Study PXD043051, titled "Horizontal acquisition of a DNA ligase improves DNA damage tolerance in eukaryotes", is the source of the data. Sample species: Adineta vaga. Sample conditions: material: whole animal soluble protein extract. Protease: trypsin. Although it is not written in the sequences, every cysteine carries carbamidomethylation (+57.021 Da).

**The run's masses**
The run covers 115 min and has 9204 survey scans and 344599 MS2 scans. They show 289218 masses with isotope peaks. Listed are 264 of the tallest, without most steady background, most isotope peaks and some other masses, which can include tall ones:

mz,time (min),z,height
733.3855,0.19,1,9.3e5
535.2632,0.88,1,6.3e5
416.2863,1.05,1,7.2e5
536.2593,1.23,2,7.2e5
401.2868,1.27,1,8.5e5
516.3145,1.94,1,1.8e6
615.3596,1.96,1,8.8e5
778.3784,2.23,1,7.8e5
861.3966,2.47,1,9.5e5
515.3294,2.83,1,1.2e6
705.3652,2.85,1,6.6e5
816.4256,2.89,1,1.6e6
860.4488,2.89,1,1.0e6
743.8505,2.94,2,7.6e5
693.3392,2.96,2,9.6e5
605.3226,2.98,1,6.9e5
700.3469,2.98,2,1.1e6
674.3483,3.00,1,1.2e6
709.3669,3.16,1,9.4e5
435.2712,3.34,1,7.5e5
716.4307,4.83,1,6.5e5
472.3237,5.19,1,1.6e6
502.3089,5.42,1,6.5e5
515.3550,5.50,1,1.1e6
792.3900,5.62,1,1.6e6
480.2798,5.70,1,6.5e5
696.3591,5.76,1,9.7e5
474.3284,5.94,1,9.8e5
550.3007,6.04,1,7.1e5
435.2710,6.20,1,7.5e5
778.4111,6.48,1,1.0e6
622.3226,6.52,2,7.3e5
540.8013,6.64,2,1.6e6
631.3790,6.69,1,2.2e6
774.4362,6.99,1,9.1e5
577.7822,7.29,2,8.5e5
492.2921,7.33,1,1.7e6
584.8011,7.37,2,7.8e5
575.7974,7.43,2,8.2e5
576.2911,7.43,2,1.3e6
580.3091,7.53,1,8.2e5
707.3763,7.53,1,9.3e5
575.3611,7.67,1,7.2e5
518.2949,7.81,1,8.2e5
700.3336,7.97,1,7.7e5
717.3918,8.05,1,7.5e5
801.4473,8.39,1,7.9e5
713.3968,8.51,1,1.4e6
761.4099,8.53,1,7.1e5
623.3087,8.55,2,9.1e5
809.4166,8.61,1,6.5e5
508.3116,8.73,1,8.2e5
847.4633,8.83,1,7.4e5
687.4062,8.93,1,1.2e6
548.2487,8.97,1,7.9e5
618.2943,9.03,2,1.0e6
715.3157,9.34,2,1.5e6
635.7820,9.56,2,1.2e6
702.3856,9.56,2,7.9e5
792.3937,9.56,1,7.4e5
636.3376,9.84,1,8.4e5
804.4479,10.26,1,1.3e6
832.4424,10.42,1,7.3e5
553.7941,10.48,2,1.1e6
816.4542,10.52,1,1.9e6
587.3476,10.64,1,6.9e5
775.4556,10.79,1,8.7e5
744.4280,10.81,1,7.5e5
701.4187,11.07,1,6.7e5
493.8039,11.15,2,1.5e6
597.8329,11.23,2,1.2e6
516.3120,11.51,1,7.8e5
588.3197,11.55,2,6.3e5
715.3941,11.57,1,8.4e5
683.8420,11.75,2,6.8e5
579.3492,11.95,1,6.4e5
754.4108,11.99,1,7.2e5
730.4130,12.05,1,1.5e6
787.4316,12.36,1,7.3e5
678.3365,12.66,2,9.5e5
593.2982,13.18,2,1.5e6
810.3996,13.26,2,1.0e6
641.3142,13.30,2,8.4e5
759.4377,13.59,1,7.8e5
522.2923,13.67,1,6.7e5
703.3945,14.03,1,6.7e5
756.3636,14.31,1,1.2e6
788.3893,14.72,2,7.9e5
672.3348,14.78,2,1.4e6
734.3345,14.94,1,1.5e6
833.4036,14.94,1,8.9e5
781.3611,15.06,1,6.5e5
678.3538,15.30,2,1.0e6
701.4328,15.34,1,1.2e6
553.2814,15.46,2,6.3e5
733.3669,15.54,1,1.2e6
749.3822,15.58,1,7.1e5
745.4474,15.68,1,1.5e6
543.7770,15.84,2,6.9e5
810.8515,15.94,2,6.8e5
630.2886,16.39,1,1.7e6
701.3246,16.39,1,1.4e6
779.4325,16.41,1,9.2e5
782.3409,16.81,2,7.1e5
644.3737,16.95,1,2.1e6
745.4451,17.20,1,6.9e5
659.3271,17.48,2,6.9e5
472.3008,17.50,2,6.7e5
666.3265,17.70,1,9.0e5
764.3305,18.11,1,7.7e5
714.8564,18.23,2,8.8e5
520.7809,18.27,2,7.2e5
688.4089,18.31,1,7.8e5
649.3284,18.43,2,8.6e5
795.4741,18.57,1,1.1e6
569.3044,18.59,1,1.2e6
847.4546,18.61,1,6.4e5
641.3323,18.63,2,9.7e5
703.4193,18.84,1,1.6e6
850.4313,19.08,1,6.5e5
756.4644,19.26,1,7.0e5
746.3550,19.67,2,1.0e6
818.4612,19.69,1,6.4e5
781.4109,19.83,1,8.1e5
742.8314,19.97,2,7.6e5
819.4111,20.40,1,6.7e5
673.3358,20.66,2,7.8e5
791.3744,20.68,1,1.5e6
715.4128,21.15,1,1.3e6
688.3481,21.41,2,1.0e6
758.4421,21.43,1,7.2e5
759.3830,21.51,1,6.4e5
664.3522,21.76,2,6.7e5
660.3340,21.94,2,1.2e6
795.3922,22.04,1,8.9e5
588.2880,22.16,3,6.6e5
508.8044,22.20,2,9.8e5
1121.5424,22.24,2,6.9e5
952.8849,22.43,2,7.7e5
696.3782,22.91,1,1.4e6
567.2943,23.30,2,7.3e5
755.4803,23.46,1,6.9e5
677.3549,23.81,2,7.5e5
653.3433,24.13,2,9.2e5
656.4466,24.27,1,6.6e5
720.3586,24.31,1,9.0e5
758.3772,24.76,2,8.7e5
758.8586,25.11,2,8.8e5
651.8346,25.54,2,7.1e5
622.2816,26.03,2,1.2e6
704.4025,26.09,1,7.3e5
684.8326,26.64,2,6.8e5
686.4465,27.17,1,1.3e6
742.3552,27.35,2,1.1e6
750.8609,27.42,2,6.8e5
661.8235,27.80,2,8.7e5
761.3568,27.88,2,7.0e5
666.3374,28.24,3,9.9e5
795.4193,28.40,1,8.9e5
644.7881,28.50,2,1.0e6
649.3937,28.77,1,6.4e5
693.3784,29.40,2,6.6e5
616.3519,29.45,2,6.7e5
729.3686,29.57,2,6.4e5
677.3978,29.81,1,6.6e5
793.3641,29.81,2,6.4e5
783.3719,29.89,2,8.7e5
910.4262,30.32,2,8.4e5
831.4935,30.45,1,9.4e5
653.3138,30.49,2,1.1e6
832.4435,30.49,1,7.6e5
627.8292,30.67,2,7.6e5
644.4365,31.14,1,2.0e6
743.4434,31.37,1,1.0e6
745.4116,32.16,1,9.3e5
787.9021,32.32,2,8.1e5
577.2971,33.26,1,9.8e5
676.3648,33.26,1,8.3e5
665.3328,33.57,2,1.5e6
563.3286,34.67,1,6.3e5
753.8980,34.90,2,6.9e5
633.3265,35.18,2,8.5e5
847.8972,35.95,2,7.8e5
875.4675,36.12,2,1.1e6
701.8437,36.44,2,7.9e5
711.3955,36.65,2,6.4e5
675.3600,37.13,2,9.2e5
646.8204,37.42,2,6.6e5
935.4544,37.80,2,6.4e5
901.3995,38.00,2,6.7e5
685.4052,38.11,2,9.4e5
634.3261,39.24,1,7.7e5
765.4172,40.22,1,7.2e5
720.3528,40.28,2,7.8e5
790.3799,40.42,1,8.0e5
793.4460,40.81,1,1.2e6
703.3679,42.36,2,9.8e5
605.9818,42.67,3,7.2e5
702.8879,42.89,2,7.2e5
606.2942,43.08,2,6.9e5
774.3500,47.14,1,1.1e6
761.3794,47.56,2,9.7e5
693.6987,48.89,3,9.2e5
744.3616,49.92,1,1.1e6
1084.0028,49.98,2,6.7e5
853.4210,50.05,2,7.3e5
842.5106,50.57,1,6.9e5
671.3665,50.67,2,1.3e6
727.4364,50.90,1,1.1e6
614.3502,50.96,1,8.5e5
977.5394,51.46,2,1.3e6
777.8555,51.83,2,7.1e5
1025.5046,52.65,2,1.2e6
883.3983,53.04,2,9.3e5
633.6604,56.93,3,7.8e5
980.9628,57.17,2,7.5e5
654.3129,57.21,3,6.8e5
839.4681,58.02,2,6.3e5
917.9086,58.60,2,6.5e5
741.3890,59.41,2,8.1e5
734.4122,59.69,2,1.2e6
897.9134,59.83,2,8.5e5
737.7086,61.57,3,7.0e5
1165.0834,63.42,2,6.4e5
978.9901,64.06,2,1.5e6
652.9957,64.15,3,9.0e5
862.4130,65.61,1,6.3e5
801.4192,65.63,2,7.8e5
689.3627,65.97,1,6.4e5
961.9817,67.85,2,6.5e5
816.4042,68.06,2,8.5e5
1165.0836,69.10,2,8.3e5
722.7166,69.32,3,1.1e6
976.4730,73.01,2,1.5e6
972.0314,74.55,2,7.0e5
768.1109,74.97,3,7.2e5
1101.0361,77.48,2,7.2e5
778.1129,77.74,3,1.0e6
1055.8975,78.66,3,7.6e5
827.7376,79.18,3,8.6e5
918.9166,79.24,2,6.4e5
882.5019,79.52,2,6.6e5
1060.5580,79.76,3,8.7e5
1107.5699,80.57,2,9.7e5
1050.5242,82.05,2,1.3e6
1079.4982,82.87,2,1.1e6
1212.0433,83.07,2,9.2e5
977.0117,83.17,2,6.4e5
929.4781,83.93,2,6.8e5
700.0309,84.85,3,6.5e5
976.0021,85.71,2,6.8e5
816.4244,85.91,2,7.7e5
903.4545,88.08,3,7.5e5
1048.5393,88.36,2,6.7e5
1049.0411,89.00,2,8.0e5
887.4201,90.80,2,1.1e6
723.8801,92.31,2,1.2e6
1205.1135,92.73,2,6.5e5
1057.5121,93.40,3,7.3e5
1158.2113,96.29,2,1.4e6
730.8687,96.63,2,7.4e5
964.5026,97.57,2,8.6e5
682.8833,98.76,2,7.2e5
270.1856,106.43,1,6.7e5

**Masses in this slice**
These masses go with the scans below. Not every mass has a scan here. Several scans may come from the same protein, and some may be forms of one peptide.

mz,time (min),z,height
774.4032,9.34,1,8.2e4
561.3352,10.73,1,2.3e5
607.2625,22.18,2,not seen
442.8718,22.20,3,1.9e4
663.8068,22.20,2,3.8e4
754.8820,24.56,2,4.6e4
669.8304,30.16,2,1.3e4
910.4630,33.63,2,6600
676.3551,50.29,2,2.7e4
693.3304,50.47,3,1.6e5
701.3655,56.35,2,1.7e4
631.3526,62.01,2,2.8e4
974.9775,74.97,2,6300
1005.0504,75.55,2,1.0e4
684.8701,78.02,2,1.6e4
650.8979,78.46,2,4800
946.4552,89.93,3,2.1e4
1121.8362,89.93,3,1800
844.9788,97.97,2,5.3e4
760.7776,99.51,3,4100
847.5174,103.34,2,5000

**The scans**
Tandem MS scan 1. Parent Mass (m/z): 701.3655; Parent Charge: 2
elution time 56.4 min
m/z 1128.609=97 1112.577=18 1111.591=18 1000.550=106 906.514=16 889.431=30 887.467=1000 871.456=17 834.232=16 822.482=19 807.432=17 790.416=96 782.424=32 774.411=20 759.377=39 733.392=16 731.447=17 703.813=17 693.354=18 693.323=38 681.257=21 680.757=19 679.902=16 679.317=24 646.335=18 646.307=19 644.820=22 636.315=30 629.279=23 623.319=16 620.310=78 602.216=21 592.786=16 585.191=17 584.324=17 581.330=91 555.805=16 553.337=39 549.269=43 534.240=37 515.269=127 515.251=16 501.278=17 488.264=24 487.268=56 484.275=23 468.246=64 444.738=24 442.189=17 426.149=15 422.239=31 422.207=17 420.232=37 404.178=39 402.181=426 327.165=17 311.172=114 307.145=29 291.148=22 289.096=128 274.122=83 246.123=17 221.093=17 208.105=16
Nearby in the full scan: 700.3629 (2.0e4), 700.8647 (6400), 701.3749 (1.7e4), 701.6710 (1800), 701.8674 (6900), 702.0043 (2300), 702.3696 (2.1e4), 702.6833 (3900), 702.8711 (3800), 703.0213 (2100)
What each peak is: 307.15 (y2); 420.23 (y3); 549.27 (y4); 620.31 (y5); 733.39 (y6); 790.42 (y7); 887.47 (y8); 1000.55 (y9); 1128.61 (y10); 644.82 (y11(2+)); 274.12 (b2); 402.18 (b3); 515.27 (b4); 782.42 (b7); 1111.59 (y10-NH3); 555.81 (y10-H2O(2+)); 636.32 (y11-NH3(2+)); 487.27 (a4); 289.10 (CQ internal); 468.25 (PGIAE internal); 581.33 (PGIAEI internal)
Candidate: ICQIPGIAEICK, almost certain, 99%
From: Saposin B-type domain-containing protein (EDS130_LOCUS29516, A0A815C846, Adineta ricciae)

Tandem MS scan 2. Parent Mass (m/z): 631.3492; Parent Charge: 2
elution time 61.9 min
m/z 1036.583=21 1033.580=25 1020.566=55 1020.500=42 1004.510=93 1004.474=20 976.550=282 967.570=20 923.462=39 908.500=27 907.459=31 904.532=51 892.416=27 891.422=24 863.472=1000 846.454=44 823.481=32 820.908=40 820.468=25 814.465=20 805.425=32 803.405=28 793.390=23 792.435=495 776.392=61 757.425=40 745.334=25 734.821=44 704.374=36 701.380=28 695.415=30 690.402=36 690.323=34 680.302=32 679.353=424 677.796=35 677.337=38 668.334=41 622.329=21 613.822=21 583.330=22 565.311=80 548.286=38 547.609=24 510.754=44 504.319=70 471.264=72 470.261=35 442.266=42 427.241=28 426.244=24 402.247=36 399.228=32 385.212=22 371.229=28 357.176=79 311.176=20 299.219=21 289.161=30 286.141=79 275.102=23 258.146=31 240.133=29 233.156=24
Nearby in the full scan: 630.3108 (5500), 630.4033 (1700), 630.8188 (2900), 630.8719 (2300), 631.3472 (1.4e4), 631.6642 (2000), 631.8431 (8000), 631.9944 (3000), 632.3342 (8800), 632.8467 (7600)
What each peak is: nothing assigned
Candidate: no reliable match

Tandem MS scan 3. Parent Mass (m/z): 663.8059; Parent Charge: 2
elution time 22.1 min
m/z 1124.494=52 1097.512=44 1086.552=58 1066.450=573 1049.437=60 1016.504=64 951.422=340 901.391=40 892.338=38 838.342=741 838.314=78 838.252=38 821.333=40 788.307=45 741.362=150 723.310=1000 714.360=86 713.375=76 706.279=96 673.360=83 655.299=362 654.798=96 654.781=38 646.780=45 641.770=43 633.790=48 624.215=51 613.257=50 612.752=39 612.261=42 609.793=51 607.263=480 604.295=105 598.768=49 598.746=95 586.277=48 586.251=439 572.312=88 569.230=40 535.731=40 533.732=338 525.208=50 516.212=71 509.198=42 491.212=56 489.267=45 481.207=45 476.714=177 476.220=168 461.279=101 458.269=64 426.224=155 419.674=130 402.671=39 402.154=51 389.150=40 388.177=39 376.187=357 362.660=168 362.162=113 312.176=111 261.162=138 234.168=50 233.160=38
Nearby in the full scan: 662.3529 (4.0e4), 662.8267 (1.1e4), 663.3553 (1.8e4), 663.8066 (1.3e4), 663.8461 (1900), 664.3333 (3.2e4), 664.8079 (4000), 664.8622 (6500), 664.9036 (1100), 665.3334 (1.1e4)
What each peak is: 312.18 (y2); 426.22 (y3); 586.25 (y4); 723.31 (y5); 362.16 (y5(2+)); 838.34 (y6); 419.67 (y6(2+)); 951.42 (y7); 476.22 (y7(2+)); 1066.45 (y8); 533.73 (y8(2+)); 607.26 (y9(2+)); 261.16 (b2); 376.19 (b3); 489.27 (b4); 604.30 (b5); 741.36 (b6); 901.39 (b7); 569.23 (y4-NH3); 706.28 (y5-NH3); 1049.44 (y8-NH3); 525.21 (y8-NH3(2+)); 598.75 (y9-NH3(2+)); 586.28 (b5-H2O); 461.28 (a4); 654.80 (precursor-H2O(2+)); 655.30 (precursor-NH3(2+)); 481.21 (DLDH internal); 491.21 (FDLD internal)
Candidate: LFDLDHCNHR, almost certain, 99%
From: Saposin B-type domain-containing protein (EDS130_LOCUS29516, A0A815C846, Adineta ricciae)

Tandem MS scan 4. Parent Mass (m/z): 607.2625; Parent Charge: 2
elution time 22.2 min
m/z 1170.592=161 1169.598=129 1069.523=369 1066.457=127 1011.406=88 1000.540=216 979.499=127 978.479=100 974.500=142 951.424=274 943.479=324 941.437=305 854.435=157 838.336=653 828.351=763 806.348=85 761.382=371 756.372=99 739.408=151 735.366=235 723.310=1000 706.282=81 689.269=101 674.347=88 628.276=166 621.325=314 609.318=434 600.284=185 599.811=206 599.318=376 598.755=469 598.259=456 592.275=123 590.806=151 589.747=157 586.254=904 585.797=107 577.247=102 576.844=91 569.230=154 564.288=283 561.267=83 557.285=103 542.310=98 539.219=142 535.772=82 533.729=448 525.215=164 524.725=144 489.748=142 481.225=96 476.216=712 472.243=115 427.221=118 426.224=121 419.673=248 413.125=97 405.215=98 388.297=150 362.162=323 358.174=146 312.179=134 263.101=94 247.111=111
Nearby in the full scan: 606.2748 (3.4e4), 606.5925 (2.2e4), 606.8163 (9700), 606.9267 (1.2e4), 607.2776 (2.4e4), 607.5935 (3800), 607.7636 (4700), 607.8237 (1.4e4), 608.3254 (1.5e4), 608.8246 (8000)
Relative to scan 3, this peptide measures about 113.09 Da lighter. Recurring here: scan 3's y5, y5(2+), y6, y6(2+), y7, y7(2+), y8 and y8(2+). Moved by the same mass: that scan's b3 to 263.10 (b2 here), b6 to 628.28 (b5 here).
What each peak is: 312.18 (y2); 426.22 (y3); 586.25 (y4); 723.31 (y5); 362.16 (y5(2+)); 838.34 (y6); 419.67 (y6(2+)); 951.42 (y7); 476.22 (y7(2+)); 1066.46 (y8); 533.73 (y8(2+)); 263.10 (b2); 628.28 (b5); 569.23 (y4-NH3); 706.28 (y5-NH3); 524.73 (y8-H2O(2+)); 525.22 (y8-NH3(2+)); 358.17 (b3-H2O); 600.28 (a5); 598.26 (precursor-H2O(2+)); 598.76 (precursor-NH3(2+)); 413.13 (DHC internal)
Candidate: FDLDHCNHR, almost certain, 99%
From: Saposin B-type domain-containing protein (EDS130_LOCUS29516, A0A815C846, Adineta ricciae)

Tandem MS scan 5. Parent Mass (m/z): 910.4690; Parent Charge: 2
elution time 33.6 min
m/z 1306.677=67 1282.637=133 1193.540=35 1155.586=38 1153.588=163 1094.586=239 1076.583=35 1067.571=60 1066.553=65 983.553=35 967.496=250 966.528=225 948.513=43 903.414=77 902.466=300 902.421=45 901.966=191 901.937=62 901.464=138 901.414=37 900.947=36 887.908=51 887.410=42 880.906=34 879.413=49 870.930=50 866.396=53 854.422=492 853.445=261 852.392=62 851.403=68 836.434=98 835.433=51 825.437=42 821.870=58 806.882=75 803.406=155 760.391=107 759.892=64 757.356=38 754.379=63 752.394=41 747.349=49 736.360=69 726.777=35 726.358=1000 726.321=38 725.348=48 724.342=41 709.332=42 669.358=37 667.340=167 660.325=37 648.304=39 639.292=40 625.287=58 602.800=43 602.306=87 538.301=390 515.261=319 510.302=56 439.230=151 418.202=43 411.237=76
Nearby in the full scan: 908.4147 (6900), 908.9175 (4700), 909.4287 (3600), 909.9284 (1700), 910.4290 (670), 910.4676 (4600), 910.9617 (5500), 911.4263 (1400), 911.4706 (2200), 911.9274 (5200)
What each peak is: 418.20 (y3); 515.26 (y4); 726.36 (y6); 854.42 (y7); 967.50 (y8); 1066.55 (y9); 1282.64 (y11); 759.89 (y13(2+)); 803.41 (y14(2+)); 439.23 (b4); 538.30 (b5); 754.38 (b7); 853.45 (b8); 966.53 (b9); 1094.59 (b10); 709.33 (y6-NH3); 736.36 (b7-H2O); 835.43 (b8-H2O); 948.51 (b9-H2O); 1076.58 (b10-H2O); 411.24 (a4); 510.30 (a5); 901.46 (precursor-H2O(2+)); 901.97 (precursor-NH3(2+)); 760.39 (y13(2+) iso1); 902.47 (precursor-NH3(2+) iso1)
Candidate: LTSHVDTVLQPNPNER, almost certain, 99%
From: Endophilin-A (OXD698_LOCUS35541, A0A819UZR9, Adineta steineri)

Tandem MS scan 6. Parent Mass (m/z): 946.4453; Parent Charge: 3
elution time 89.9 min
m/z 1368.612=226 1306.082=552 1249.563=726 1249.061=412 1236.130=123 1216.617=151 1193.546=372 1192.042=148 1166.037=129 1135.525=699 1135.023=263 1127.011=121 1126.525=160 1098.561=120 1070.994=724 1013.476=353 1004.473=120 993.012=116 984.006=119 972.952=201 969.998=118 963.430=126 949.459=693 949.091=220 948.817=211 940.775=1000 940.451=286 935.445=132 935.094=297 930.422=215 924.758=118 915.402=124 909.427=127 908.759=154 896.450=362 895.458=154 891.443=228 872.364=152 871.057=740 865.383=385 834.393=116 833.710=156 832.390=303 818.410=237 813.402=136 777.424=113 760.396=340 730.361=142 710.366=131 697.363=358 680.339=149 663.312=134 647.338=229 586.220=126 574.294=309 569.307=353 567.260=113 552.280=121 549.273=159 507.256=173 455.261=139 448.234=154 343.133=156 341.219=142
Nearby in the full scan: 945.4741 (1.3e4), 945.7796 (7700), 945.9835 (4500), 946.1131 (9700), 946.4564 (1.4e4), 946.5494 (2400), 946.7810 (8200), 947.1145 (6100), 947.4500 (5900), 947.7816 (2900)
What each peak is: nothing assigned
Candidate: unassigned

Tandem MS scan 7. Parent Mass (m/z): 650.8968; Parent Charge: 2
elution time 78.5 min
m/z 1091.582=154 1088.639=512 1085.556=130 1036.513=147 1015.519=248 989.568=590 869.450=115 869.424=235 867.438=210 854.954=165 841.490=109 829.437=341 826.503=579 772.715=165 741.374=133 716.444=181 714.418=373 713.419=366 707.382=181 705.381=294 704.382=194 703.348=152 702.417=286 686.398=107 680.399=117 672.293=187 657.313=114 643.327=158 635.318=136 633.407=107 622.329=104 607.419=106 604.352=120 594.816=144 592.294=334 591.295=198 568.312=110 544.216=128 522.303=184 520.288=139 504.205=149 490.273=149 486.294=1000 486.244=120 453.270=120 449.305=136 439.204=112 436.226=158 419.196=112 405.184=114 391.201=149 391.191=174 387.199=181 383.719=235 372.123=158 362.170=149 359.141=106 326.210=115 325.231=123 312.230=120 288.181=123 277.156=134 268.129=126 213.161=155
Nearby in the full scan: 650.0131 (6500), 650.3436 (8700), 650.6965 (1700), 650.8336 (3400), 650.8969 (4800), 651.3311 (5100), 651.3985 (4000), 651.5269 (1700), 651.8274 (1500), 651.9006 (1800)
What each peak is: 486.29 (y4); 713.42 (y6); 826.50 (y7); 989.57 (y8); 1088.64 (y9); 213.16 (b2); 312.23 (b3); 702.42 (b6); 391.20 (YLN internal); 453.27 (IPEL internal)
Candidate: VLVYLNIPELK, almost certain, 99%
From: Uncharacterized protein (EDS130_LOCUS13390, A0A814EMW0, Adineta ricciae)

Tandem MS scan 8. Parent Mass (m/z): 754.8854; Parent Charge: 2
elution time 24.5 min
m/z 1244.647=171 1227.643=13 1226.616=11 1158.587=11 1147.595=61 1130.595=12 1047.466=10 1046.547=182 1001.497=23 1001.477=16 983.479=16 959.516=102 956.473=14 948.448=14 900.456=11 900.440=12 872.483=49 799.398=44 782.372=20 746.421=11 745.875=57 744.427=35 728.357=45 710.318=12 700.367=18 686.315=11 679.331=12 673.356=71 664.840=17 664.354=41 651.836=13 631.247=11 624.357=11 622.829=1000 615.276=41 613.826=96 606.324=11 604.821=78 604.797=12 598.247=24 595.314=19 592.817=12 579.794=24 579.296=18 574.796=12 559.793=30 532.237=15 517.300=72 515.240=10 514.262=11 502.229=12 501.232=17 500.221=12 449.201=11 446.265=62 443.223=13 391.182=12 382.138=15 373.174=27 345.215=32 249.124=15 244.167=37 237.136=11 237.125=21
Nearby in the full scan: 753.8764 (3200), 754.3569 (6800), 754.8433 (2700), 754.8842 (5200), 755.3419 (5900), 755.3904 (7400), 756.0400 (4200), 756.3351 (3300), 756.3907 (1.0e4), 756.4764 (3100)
What each peak is: 244.17 (y2); 345.22 (y3); 446.27 (y4); 517.30 (y5); 744.43 (y7); 872.48 (y8); 959.52 (y9); 1046.55 (y10); 1147.60 (y11); 1244.65 (y12); 622.83 (y12(2+)); 673.36 (y13(2+)); 1227.64 (y12-NH3); 613.83 (y12-H2O(2+)); 664.35 (y13-H2O(2+)); 664.84 (y13-NH3(2+)); 532.24 (b5-H2O); 237.13 (a2); 745.88 (precursor-H2O(2+)); 373.17 (PTSS internal); 443.22 (SQNI internal); 501.23 (PTSSQ internal); 615.28 (PTSSQN internal)
Candidate: YTPTSSQNIATTPK, almost certain, 99%
From: Ubiquitin fusion degradaton protein (BJG266_LOCUS6605, A0A813R9H4, Adineta steineri)

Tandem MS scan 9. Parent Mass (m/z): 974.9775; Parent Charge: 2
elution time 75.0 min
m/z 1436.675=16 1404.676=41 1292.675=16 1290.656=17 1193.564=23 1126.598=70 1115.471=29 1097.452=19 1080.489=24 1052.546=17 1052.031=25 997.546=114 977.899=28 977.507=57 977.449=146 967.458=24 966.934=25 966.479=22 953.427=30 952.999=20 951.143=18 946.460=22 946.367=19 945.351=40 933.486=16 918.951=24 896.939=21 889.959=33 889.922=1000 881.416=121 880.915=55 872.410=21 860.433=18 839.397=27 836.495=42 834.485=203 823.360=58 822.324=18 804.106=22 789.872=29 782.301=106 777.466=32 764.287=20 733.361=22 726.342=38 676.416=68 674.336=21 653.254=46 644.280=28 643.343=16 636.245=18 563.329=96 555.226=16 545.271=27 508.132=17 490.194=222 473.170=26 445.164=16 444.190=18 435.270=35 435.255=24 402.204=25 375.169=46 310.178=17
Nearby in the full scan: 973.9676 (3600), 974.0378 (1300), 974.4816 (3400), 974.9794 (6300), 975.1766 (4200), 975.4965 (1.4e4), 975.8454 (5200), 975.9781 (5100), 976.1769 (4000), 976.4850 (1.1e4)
What each peak is: 435.27 (y3); 563.33 (y4); 676.42 (y5); 777.47 (y6); 834.49 (y7); 997.55 (y8); 1126.60 (y9); 1404.68 (y11); 889.92 (y14(2+)); 946.46 (y15(2+)); 545.27 (b5); 823.36 (b7); 1115.47 (b9); 880.92 (y14-H2O(2+)); 881.42 (y14-NH3(2+)); 1097.45 (b9-H2O); 375.17 (PNY internal); 490.19 (PNYD internal); 653.25 (PNYDY internal); 782.30 (PNYDYE internal)
Candidate: GIPNYDYEYGTLQFIR, almost certain, 99%
From: Ubiquitin fusion degradaton protein (BJG266_LOCUS6605, A0A813R9H4, Adineta steineri)

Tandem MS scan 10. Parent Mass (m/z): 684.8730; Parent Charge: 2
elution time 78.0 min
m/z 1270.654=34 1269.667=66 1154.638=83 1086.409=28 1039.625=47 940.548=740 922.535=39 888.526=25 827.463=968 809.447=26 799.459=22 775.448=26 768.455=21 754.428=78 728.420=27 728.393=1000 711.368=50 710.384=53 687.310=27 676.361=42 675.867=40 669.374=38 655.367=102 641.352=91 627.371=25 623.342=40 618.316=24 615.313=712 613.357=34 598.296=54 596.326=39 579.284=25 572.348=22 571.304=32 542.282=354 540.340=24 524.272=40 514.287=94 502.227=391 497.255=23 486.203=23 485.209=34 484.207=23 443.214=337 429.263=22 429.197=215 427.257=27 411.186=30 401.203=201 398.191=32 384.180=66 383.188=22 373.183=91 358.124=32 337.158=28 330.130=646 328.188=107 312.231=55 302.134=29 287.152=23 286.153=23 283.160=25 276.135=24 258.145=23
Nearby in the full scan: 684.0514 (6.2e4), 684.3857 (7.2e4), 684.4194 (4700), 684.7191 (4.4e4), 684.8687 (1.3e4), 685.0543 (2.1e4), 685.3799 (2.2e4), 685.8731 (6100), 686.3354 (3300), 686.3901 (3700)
What each peak is: nothing assigned
Candidate: none found

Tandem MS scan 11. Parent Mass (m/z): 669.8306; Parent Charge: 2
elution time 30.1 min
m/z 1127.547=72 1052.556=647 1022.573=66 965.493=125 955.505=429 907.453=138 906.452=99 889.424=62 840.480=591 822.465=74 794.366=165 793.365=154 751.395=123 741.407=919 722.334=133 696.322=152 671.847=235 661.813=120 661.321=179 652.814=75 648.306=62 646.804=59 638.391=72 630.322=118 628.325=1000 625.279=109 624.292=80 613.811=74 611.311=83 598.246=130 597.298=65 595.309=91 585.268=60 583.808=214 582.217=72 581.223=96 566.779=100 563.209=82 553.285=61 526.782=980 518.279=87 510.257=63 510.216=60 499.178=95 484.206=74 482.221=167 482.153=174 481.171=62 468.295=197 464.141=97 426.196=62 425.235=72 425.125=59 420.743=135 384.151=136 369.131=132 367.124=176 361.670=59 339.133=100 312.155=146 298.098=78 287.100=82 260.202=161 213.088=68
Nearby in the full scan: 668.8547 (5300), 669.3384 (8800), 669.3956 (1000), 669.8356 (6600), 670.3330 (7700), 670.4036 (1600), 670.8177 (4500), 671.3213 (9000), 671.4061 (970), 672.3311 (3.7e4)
What each peak is: 260.20 (y2); 468.30 (y4); 628.33 (y5); 741.41 (y6); 840.48 (y7); 420.74 (y7(2+)); 955.51 (y8); 1052.56 (y9); 526.78 (y9(2+)); 583.81 (y10(2+)); 287.10 (b3); 384.15 (b4); 499.18 (b5); 598.25 (b6); 367.12 (b4-NH3); 481.17 (b5-H2O); 482.15 (b5-NH3); 581.22 (b6-NH3); 661.32 (precursor-NH3(2+)); 213.09 (PD internal); 298.10 (CH internal); 312.16 (PDV internal); 426.20 (NPDV internal); 482.22 (ICHA internal); 585.27 (PDVIC internal); 722.33 (PDVICH internal)
Candidate: GDNPDVICHALK, almost certain, 99%
From: Saposin B-type domain-containing protein (EDS130_LOCUS29516, A0A815C846, Adineta ricciae)

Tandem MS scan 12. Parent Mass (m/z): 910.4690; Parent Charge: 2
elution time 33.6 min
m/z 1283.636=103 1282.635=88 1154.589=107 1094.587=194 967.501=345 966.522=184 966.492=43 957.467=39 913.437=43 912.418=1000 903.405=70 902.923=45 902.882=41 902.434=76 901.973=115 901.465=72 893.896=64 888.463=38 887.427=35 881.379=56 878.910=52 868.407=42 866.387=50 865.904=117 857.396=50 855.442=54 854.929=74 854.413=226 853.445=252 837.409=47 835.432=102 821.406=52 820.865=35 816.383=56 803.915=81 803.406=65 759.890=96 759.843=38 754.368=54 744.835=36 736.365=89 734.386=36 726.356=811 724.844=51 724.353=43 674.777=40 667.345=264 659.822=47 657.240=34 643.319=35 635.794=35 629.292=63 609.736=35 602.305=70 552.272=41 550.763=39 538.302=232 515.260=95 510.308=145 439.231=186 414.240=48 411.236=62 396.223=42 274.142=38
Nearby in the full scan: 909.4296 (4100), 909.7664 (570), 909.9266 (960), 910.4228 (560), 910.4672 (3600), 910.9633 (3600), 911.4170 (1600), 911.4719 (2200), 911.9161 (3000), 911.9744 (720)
Same precursor as scan 5 and at about the same time. Shared peaks include that scan's b10, y4, y6, y7, y8, y11, y13(2+) and y14(2+).
What each peak is: 515.26 (y4); 726.36 (y6); 854.41 (y7); 967.50 (y8); 1282.64 (y11); 759.89 (y13(2+)); 803.41 (y14(2+)); 439.23 (b4); 538.30 (b5); 754.37 (b7); 853.45 (b8); 966.52 (b9); 1094.59 (b10); 736.37 (b7-H2O); 835.43 (b8-H2O); 411.24 (a4); 510.31 (a5); 901.47 (precursor-H2O(2+)); 803.92 (y14(2+) iso1); 901.97 (precursor-H2O(2+) iso1); 1283.64 (y11 iso1)
Candidate: LTSHVDTVLQPNPNER, almost certain, 99%
From: Endophilin-A (OXD698_LOCUS35541, A0A819UZR9, Adineta steineri)

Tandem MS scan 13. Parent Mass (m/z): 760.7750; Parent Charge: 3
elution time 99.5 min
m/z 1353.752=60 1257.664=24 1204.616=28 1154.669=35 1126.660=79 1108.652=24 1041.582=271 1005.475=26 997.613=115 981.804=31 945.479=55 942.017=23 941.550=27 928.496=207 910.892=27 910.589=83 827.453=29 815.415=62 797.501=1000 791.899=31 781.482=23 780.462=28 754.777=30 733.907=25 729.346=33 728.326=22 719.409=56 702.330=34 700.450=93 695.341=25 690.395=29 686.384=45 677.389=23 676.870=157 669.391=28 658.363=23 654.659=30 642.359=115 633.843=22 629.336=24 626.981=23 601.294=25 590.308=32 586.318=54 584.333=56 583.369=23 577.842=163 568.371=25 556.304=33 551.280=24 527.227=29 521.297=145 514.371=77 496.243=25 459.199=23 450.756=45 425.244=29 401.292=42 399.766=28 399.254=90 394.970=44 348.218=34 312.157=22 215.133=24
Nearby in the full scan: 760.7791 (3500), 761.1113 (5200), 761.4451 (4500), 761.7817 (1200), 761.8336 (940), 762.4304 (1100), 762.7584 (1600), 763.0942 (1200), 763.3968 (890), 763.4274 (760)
What each peak is: 401.29 (y3); 514.37 (y4); 700.45 (y5); 797.50 (y6); 399.25 (y6(2+)); 910.59 (y7); 997.61 (y8); 1126.66 (y9); 702.33 (b6); 815.42 (b7); 928.50 (b8); 1041.58 (b9); 521.30 (b9(2+)); 1154.67 (b10); 577.84 (b10(2+)); 642.36 (b11(2+)); 1108.65 (y9-H2O); 781.48 (y13-NH3(2+)); 312.16 (b3-H2O); 633.84 (b11-NH3(2+)); 676.87 (b12-H2O(2+)); 733.91 (b13-NH3(2+)); 754.78 (precursor-H2O(3+))
Candidate: ITDEKDLIIIESLPWLLLR, almost certain, 99%
From: Elongator complex protein 5 (JYZ213_LOCUS14699, A0A819RGZ6, Adineta steineri)

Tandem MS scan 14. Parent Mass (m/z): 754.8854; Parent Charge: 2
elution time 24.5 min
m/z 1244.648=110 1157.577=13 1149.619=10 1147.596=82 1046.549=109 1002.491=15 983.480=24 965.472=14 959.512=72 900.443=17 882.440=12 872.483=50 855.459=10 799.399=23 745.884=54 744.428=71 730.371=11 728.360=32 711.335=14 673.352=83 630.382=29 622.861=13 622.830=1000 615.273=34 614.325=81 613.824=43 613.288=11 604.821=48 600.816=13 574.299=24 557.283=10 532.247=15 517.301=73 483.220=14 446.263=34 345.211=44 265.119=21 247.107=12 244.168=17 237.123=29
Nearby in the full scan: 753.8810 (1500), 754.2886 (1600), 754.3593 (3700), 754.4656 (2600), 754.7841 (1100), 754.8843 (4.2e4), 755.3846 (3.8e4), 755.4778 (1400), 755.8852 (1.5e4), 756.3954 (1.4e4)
Same precursor as scan 8 and at about the same time. Shared peaks include that scan's y7, y8, y9, y10, y11, y12, y12(2+) and y13(2+).
What each peak is: 244.17 (y2); 345.21 (y3); 446.26 (y4); 517.30 (y5); 630.38 (y6); 744.43 (y7); 872.48 (y8); 959.51 (y9); 1046.55 (y10); 1147.60 (y11); 574.30 (y11(2+)); 1244.65 (y12); 622.83 (y12(2+)); 673.35 (y13(2+)); 265.12 (b2); 855.46 (y8-NH3); 613.82 (y12-H2O(2+)); 614.33 (y12-NH3(2+)); 247.11 (b2-H2O); 532.25 (b5-H2O); 237.12 (a2); 745.88 (precursor-H2O(2+)); 615.27 (PTSSQN internal)
Candidate: YTPTSSQNIATTPK, almost certain, 99%
From: Ubiquitin fusion degradaton protein (BJG266_LOCUS6605, A0A813R9H4, Adineta steineri)

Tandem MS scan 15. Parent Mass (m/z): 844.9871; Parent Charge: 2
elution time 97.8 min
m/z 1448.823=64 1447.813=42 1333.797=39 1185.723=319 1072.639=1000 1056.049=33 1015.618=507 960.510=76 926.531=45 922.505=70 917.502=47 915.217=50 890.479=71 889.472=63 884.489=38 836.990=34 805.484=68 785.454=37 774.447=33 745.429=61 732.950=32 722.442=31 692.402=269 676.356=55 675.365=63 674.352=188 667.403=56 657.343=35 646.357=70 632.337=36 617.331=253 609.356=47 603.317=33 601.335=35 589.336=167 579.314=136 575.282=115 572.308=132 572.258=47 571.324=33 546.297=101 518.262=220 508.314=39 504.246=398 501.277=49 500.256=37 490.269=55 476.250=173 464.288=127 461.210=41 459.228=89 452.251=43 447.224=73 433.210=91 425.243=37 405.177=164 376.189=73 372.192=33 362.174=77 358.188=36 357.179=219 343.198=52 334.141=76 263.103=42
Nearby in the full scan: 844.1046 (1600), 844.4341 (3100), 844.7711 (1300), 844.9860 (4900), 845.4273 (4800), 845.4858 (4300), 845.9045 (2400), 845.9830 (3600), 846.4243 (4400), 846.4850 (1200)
What each peak is: 464.29 (y4); 579.31 (y5); 692.40 (y6); 805.48 (y7); 1015.62 (y9); 508.31 (y9(2+)); 1072.64 (y10); 1185.72 (y11); 1447.81 (y13); 357.18 (b4); 504.25 (b5); 617.33 (b6); 674.35 (b7); 884.49 (b9); 476.25 (a5); 589.34 (a6); 646.36 (a7); 263.10 (DF internal); 362.17 (VDF internal); 376.19 (DFL internal); 433.21 (AVDF internal); 1448.82 (y13 iso1)
Candidate: AAVDFLGPLIIDGFIK, almost certain, 99%
From: a variant or close relative of Saposin B-type domain-containing protein (EDS130_LOCUS29516, A0A815C846, Adineta ricciae)

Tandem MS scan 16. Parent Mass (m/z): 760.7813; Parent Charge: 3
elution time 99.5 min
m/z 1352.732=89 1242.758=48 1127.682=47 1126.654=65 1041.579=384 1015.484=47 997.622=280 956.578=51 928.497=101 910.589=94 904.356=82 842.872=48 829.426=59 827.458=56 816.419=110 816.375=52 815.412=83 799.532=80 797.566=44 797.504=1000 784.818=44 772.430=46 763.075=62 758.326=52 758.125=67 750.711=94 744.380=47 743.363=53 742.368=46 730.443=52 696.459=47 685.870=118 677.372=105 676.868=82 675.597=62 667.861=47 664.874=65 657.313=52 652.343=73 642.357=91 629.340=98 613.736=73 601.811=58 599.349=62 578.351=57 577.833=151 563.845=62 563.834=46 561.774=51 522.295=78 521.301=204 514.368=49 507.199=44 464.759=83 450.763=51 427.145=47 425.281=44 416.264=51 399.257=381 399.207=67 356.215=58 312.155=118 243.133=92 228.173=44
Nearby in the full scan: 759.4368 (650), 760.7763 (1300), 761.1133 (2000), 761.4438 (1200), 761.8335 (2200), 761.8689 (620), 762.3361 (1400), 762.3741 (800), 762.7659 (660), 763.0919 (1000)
Same precursor as scan 13 and at about the same time. Shared peaks include that scan's b10(2+), b11(2+), y4, y6, y6(2+), y7, y8 and y9.
What each peak is: 514.37 (y4); 797.50 (y6); 399.26 (y6(2+)); 910.59 (y7); 997.62 (y8); 1126.65 (y9); 563.83 (y9(2+)); 815.41 (b7); 928.50 (b8); 464.76 (b8(2+)); 1041.58 (b9); 521.30 (b9(2+)); 577.83 (b10(2+)); 642.36 (b11(2+)); 685.87 (b12(2+)); 312.16 (b3-H2O); 399.21 (b7-H2O(2+)); 1352.73 (b12-H2O); 676.87 (b12-H2O(2+)); 677.37 (b12-NH3(2+)); 243.13 (IE internal); 356.22 (IIE internal)
Candidate: ITDEKDLIIIESLPWLLLR, highly likely, 90%
From: Elongator complex protein 5 (JYZ213_LOCUS14699, A0A819RGZ6, Adineta steineri)

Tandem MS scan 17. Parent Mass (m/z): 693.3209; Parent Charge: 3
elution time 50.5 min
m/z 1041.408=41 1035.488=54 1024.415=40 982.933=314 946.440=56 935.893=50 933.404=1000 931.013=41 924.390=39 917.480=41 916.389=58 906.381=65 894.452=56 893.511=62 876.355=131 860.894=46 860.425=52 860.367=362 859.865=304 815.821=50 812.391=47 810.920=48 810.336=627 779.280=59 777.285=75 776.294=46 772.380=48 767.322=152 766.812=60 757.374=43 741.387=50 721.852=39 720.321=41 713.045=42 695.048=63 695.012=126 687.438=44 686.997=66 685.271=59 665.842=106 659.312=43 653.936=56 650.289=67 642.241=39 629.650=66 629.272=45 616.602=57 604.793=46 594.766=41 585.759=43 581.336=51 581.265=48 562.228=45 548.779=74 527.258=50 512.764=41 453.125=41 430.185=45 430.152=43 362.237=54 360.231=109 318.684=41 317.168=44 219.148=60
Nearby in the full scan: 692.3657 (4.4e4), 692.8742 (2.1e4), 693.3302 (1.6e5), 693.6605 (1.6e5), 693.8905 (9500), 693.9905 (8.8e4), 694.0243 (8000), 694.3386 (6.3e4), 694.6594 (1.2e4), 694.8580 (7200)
What each peak is: nothing assigned
Candidate: no confident match

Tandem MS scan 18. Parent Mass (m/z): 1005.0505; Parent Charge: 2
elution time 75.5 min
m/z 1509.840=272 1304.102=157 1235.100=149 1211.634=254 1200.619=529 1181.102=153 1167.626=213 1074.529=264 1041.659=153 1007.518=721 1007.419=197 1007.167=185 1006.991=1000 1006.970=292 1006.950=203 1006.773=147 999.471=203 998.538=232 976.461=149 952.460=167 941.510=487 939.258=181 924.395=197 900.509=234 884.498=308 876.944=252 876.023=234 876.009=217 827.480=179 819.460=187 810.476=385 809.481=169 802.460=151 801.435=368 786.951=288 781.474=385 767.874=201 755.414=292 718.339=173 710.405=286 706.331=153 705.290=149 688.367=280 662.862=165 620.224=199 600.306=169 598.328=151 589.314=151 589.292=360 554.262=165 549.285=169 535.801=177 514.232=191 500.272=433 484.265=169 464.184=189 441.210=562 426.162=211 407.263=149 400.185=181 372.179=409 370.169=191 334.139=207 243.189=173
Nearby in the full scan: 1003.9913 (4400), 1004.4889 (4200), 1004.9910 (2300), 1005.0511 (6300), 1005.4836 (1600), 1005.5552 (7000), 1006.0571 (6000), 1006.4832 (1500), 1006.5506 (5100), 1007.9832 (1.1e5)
What each peak is: nothing assigned
Candidate: unknown

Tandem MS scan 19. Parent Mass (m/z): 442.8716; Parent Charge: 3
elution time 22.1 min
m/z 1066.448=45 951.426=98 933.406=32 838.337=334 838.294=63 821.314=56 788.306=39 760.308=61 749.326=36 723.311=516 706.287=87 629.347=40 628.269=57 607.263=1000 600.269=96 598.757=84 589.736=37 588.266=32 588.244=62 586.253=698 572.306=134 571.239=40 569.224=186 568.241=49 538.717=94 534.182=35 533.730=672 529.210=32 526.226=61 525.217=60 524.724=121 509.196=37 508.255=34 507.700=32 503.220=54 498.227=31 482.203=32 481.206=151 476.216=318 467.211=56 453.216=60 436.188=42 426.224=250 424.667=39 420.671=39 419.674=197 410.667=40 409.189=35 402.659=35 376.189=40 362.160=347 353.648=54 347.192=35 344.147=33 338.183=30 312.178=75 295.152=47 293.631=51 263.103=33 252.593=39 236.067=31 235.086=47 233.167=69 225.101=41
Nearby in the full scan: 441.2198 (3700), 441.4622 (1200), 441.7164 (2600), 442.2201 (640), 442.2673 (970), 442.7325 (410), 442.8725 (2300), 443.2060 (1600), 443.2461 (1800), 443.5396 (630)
Same neutral mass as scan 3, at another charge and at about the same time. Shared peaks include scan 3's y5(2+), y6, y6(2+), y7, y7(2+), y8, y8(2+) and y9(2+).
What each peak is: 312.18 (y2); 426.22 (y3); 586.25 (y4); 293.63 (y4(2+)); 723.31 (y5); 362.16 (y5(2+)); 838.34 (y6); 419.67 (y6(2+)); 951.43 (y7); 476.22 (y7(2+)); 1066.45 (y8); 533.73 (y8(2+)); 607.26 (y9(2+)); 376.19 (b3); 295.15 (y2-NH3); 569.22 (y4-NH3); 706.29 (y5-NH3); 353.65 (y5-NH3(2+)); 821.31 (y6-NH3); 410.67 (y6-H2O(2+)); 933.41 (y7-H2O); 467.21 (y7-H2O(2+)); 524.72 (y8-H2O(2+)); 525.22 (y8-NH3(2+)); 598.76 (y9-NH3(2+)); 568.24 (b9-NH3(2+)); 233.17 (a2); 263.10 (FD internal); 344.15 (DLD internal); 481.21 (DLDH internal)
Candidate: LFDLDHCNHR, almost certain, 99%
From: Saposin B-type domain-containing protein (EDS130_LOCUS29516, A0A815C846, Adineta ricciae)

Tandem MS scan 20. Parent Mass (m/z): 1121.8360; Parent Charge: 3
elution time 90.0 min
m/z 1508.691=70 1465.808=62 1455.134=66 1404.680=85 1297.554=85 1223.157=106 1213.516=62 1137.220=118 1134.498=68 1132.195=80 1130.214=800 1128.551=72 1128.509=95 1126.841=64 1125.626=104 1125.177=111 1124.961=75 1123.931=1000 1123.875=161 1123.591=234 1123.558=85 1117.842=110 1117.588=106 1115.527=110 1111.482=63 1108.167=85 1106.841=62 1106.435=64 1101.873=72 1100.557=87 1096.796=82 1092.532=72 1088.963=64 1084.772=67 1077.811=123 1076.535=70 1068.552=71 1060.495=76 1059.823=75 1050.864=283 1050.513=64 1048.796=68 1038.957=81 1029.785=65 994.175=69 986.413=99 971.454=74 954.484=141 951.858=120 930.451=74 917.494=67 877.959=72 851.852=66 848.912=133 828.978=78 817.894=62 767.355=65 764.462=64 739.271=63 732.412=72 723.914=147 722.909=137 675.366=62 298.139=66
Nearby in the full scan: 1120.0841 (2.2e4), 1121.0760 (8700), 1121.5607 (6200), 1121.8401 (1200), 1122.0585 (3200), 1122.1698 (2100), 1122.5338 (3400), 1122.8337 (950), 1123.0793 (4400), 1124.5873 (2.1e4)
What each peak is: nothing assigned
Candidate: none found

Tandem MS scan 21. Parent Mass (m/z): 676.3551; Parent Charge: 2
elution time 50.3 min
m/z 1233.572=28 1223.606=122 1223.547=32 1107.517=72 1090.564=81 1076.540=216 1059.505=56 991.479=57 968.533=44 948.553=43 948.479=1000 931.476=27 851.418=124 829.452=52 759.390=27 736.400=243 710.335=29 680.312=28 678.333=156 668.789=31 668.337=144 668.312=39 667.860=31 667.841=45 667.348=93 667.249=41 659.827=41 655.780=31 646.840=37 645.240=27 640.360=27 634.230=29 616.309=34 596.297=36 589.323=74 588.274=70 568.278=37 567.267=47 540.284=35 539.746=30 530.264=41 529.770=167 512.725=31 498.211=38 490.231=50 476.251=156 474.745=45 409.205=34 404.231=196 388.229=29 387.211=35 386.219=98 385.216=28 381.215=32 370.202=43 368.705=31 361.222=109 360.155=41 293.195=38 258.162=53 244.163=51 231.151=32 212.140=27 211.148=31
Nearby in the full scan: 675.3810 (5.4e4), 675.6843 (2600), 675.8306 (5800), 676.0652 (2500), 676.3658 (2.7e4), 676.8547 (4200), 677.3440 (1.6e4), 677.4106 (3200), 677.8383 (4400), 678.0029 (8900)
What each peak is: 361.22 (y3); 476.25 (y4); 589.32 (y5); 736.40 (y6); 368.71 (y6(2+)); 851.42 (y7); 948.48 (y8); 474.75 (y8(2+)); 1076.54 (y9); 1223.61 (y10); 404.23 (b3); 616.31 (b5); 991.48 (b8); 1059.51 (y9-NH3); 529.77 (y9-H2O(2+)); 530.26 (y9-NH3(2+)); 258.16 (b2-H2O); 386.22 (b3-H2O); 667.35 (precursor-H2O(2+)); 667.84 (precursor-NH3(2+)); 360.16 (PDF internal)
Candidate: KFQPDFIDSVR, almost certain, 99%
From: Uncharacterized protein (BJG266_LOCUS40725, A0A816DAL1, Adineta steineri)

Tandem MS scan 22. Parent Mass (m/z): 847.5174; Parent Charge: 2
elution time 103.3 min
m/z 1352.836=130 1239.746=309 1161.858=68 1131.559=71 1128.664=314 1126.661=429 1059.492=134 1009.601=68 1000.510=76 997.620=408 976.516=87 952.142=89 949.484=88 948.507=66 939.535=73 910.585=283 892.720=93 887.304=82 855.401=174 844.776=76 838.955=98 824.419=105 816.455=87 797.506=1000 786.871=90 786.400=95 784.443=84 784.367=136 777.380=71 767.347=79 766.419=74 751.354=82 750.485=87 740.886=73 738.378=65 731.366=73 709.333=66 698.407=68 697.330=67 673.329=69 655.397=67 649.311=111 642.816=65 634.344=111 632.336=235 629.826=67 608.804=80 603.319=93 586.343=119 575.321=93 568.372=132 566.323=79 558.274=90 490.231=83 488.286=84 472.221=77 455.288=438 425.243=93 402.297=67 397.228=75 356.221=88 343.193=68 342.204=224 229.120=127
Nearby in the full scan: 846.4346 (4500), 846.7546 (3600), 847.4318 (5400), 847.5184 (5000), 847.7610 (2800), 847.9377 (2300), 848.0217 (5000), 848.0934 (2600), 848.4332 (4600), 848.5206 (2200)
Relative to scan 13, the neutral mass is about 586.28 Da lighter. Recurring here: scan 13's y6, y7, y8 and y9. Moved by the same mass: that scan's b8 to 342.20 (b3 here), b9 to 455.29 (b4 here), b10 to 568.37 (b5 here).
What each peak is: 797.51 (y6); 910.59 (y7); 997.62 (y8); 1126.66 (y9); 1239.75 (y10); 1352.84 (y11); 229.12 (b2); 342.20 (b3); 455.29 (b4); 568.37 (b5); 784.44 (b7); 356.22 (IIE internal)
Candidate: DLIIIESLPWLLLR, almost certain, 99%
From: Elongator complex protein 5 (JYZ213_LOCUS14699, A0A819RGZ6, Adineta steineri)

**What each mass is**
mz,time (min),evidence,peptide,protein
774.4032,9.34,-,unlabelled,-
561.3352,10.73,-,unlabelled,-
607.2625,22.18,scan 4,FDLDHCNHR,Saposin B-type domain-containing protein (A0A815C846)
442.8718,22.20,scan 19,LFDLDHCNHR,Saposin B-type domain-containing protein (A0A815C846)
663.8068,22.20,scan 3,LFDLDHCNHR,Saposin B-type domain-containing protein (A0A815C846)
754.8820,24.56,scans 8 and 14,YTPTSSQNIATTPK,Ubiquitin fusion degradaton protein (A0A813R9H4)
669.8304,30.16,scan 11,GDNPDVICHALK,Saposin B-type domain-containing protein (A0A815C846)
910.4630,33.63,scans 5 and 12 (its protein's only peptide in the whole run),LTSHVDTVLQPNPNER,Endophilin-A (A0A819UZR9) (rests on one peptide)
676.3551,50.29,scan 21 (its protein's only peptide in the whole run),KFQPDFIDSVR,Uncharacterized protein (A0A816DAL1) (rests on one peptide)
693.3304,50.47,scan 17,unlabelled,-
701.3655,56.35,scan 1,ICQIPGIAEICK,Saposin B-type domain-containing protein (A0A815C846)
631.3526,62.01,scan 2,unlabelled,-
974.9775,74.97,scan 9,GIPNYDYEYGTLQFIR,Ubiquitin fusion degradaton protein (A0A813R9H4)
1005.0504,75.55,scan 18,unlabelled,-
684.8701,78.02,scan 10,unlabelled,-
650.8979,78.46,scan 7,VLVYLNIPELK,Uncharacterized protein (A0A814EMW0)
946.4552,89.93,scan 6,unlabelled,-
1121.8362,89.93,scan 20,unlabelled,-
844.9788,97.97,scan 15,AAVDFLGPLIIDGFIK,a variant or close relative of Saposin B-type domain-containing protein (A0A815C846)
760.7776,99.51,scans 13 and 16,ITDEKDLIIIESLPWLLLR,Elongator complex protein 5 (A0A819RGZ6)
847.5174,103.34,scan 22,DLIIIESLPWLLLR,Elongator complex protein 5 (A0A819RGZ6)

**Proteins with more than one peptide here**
- Scans 1, 3, 4, 11, 15 and 19: 5 peptides of Saposin B-type domain-containing protein (EDS130_LOCUS29516, A0A815C846, Adineta ricciae) or of its close relatives.
- Scans 8, 9 and 14: 2 peptides of Ubiquitin fusion degradaton protein (BJG266_LOCUS6605, A0A813R9H4, Adineta steineri). These scans cover residues 208-221 and 280-295 of its 336 residues.
- Scans 13, 16 and 22: 2 peptides of Elongator complex protein 5 (JYZ213_LOCUS14699, A0A819RGZ6, Adineta steineri). These scans cover residues 95-113 of its 284 residues.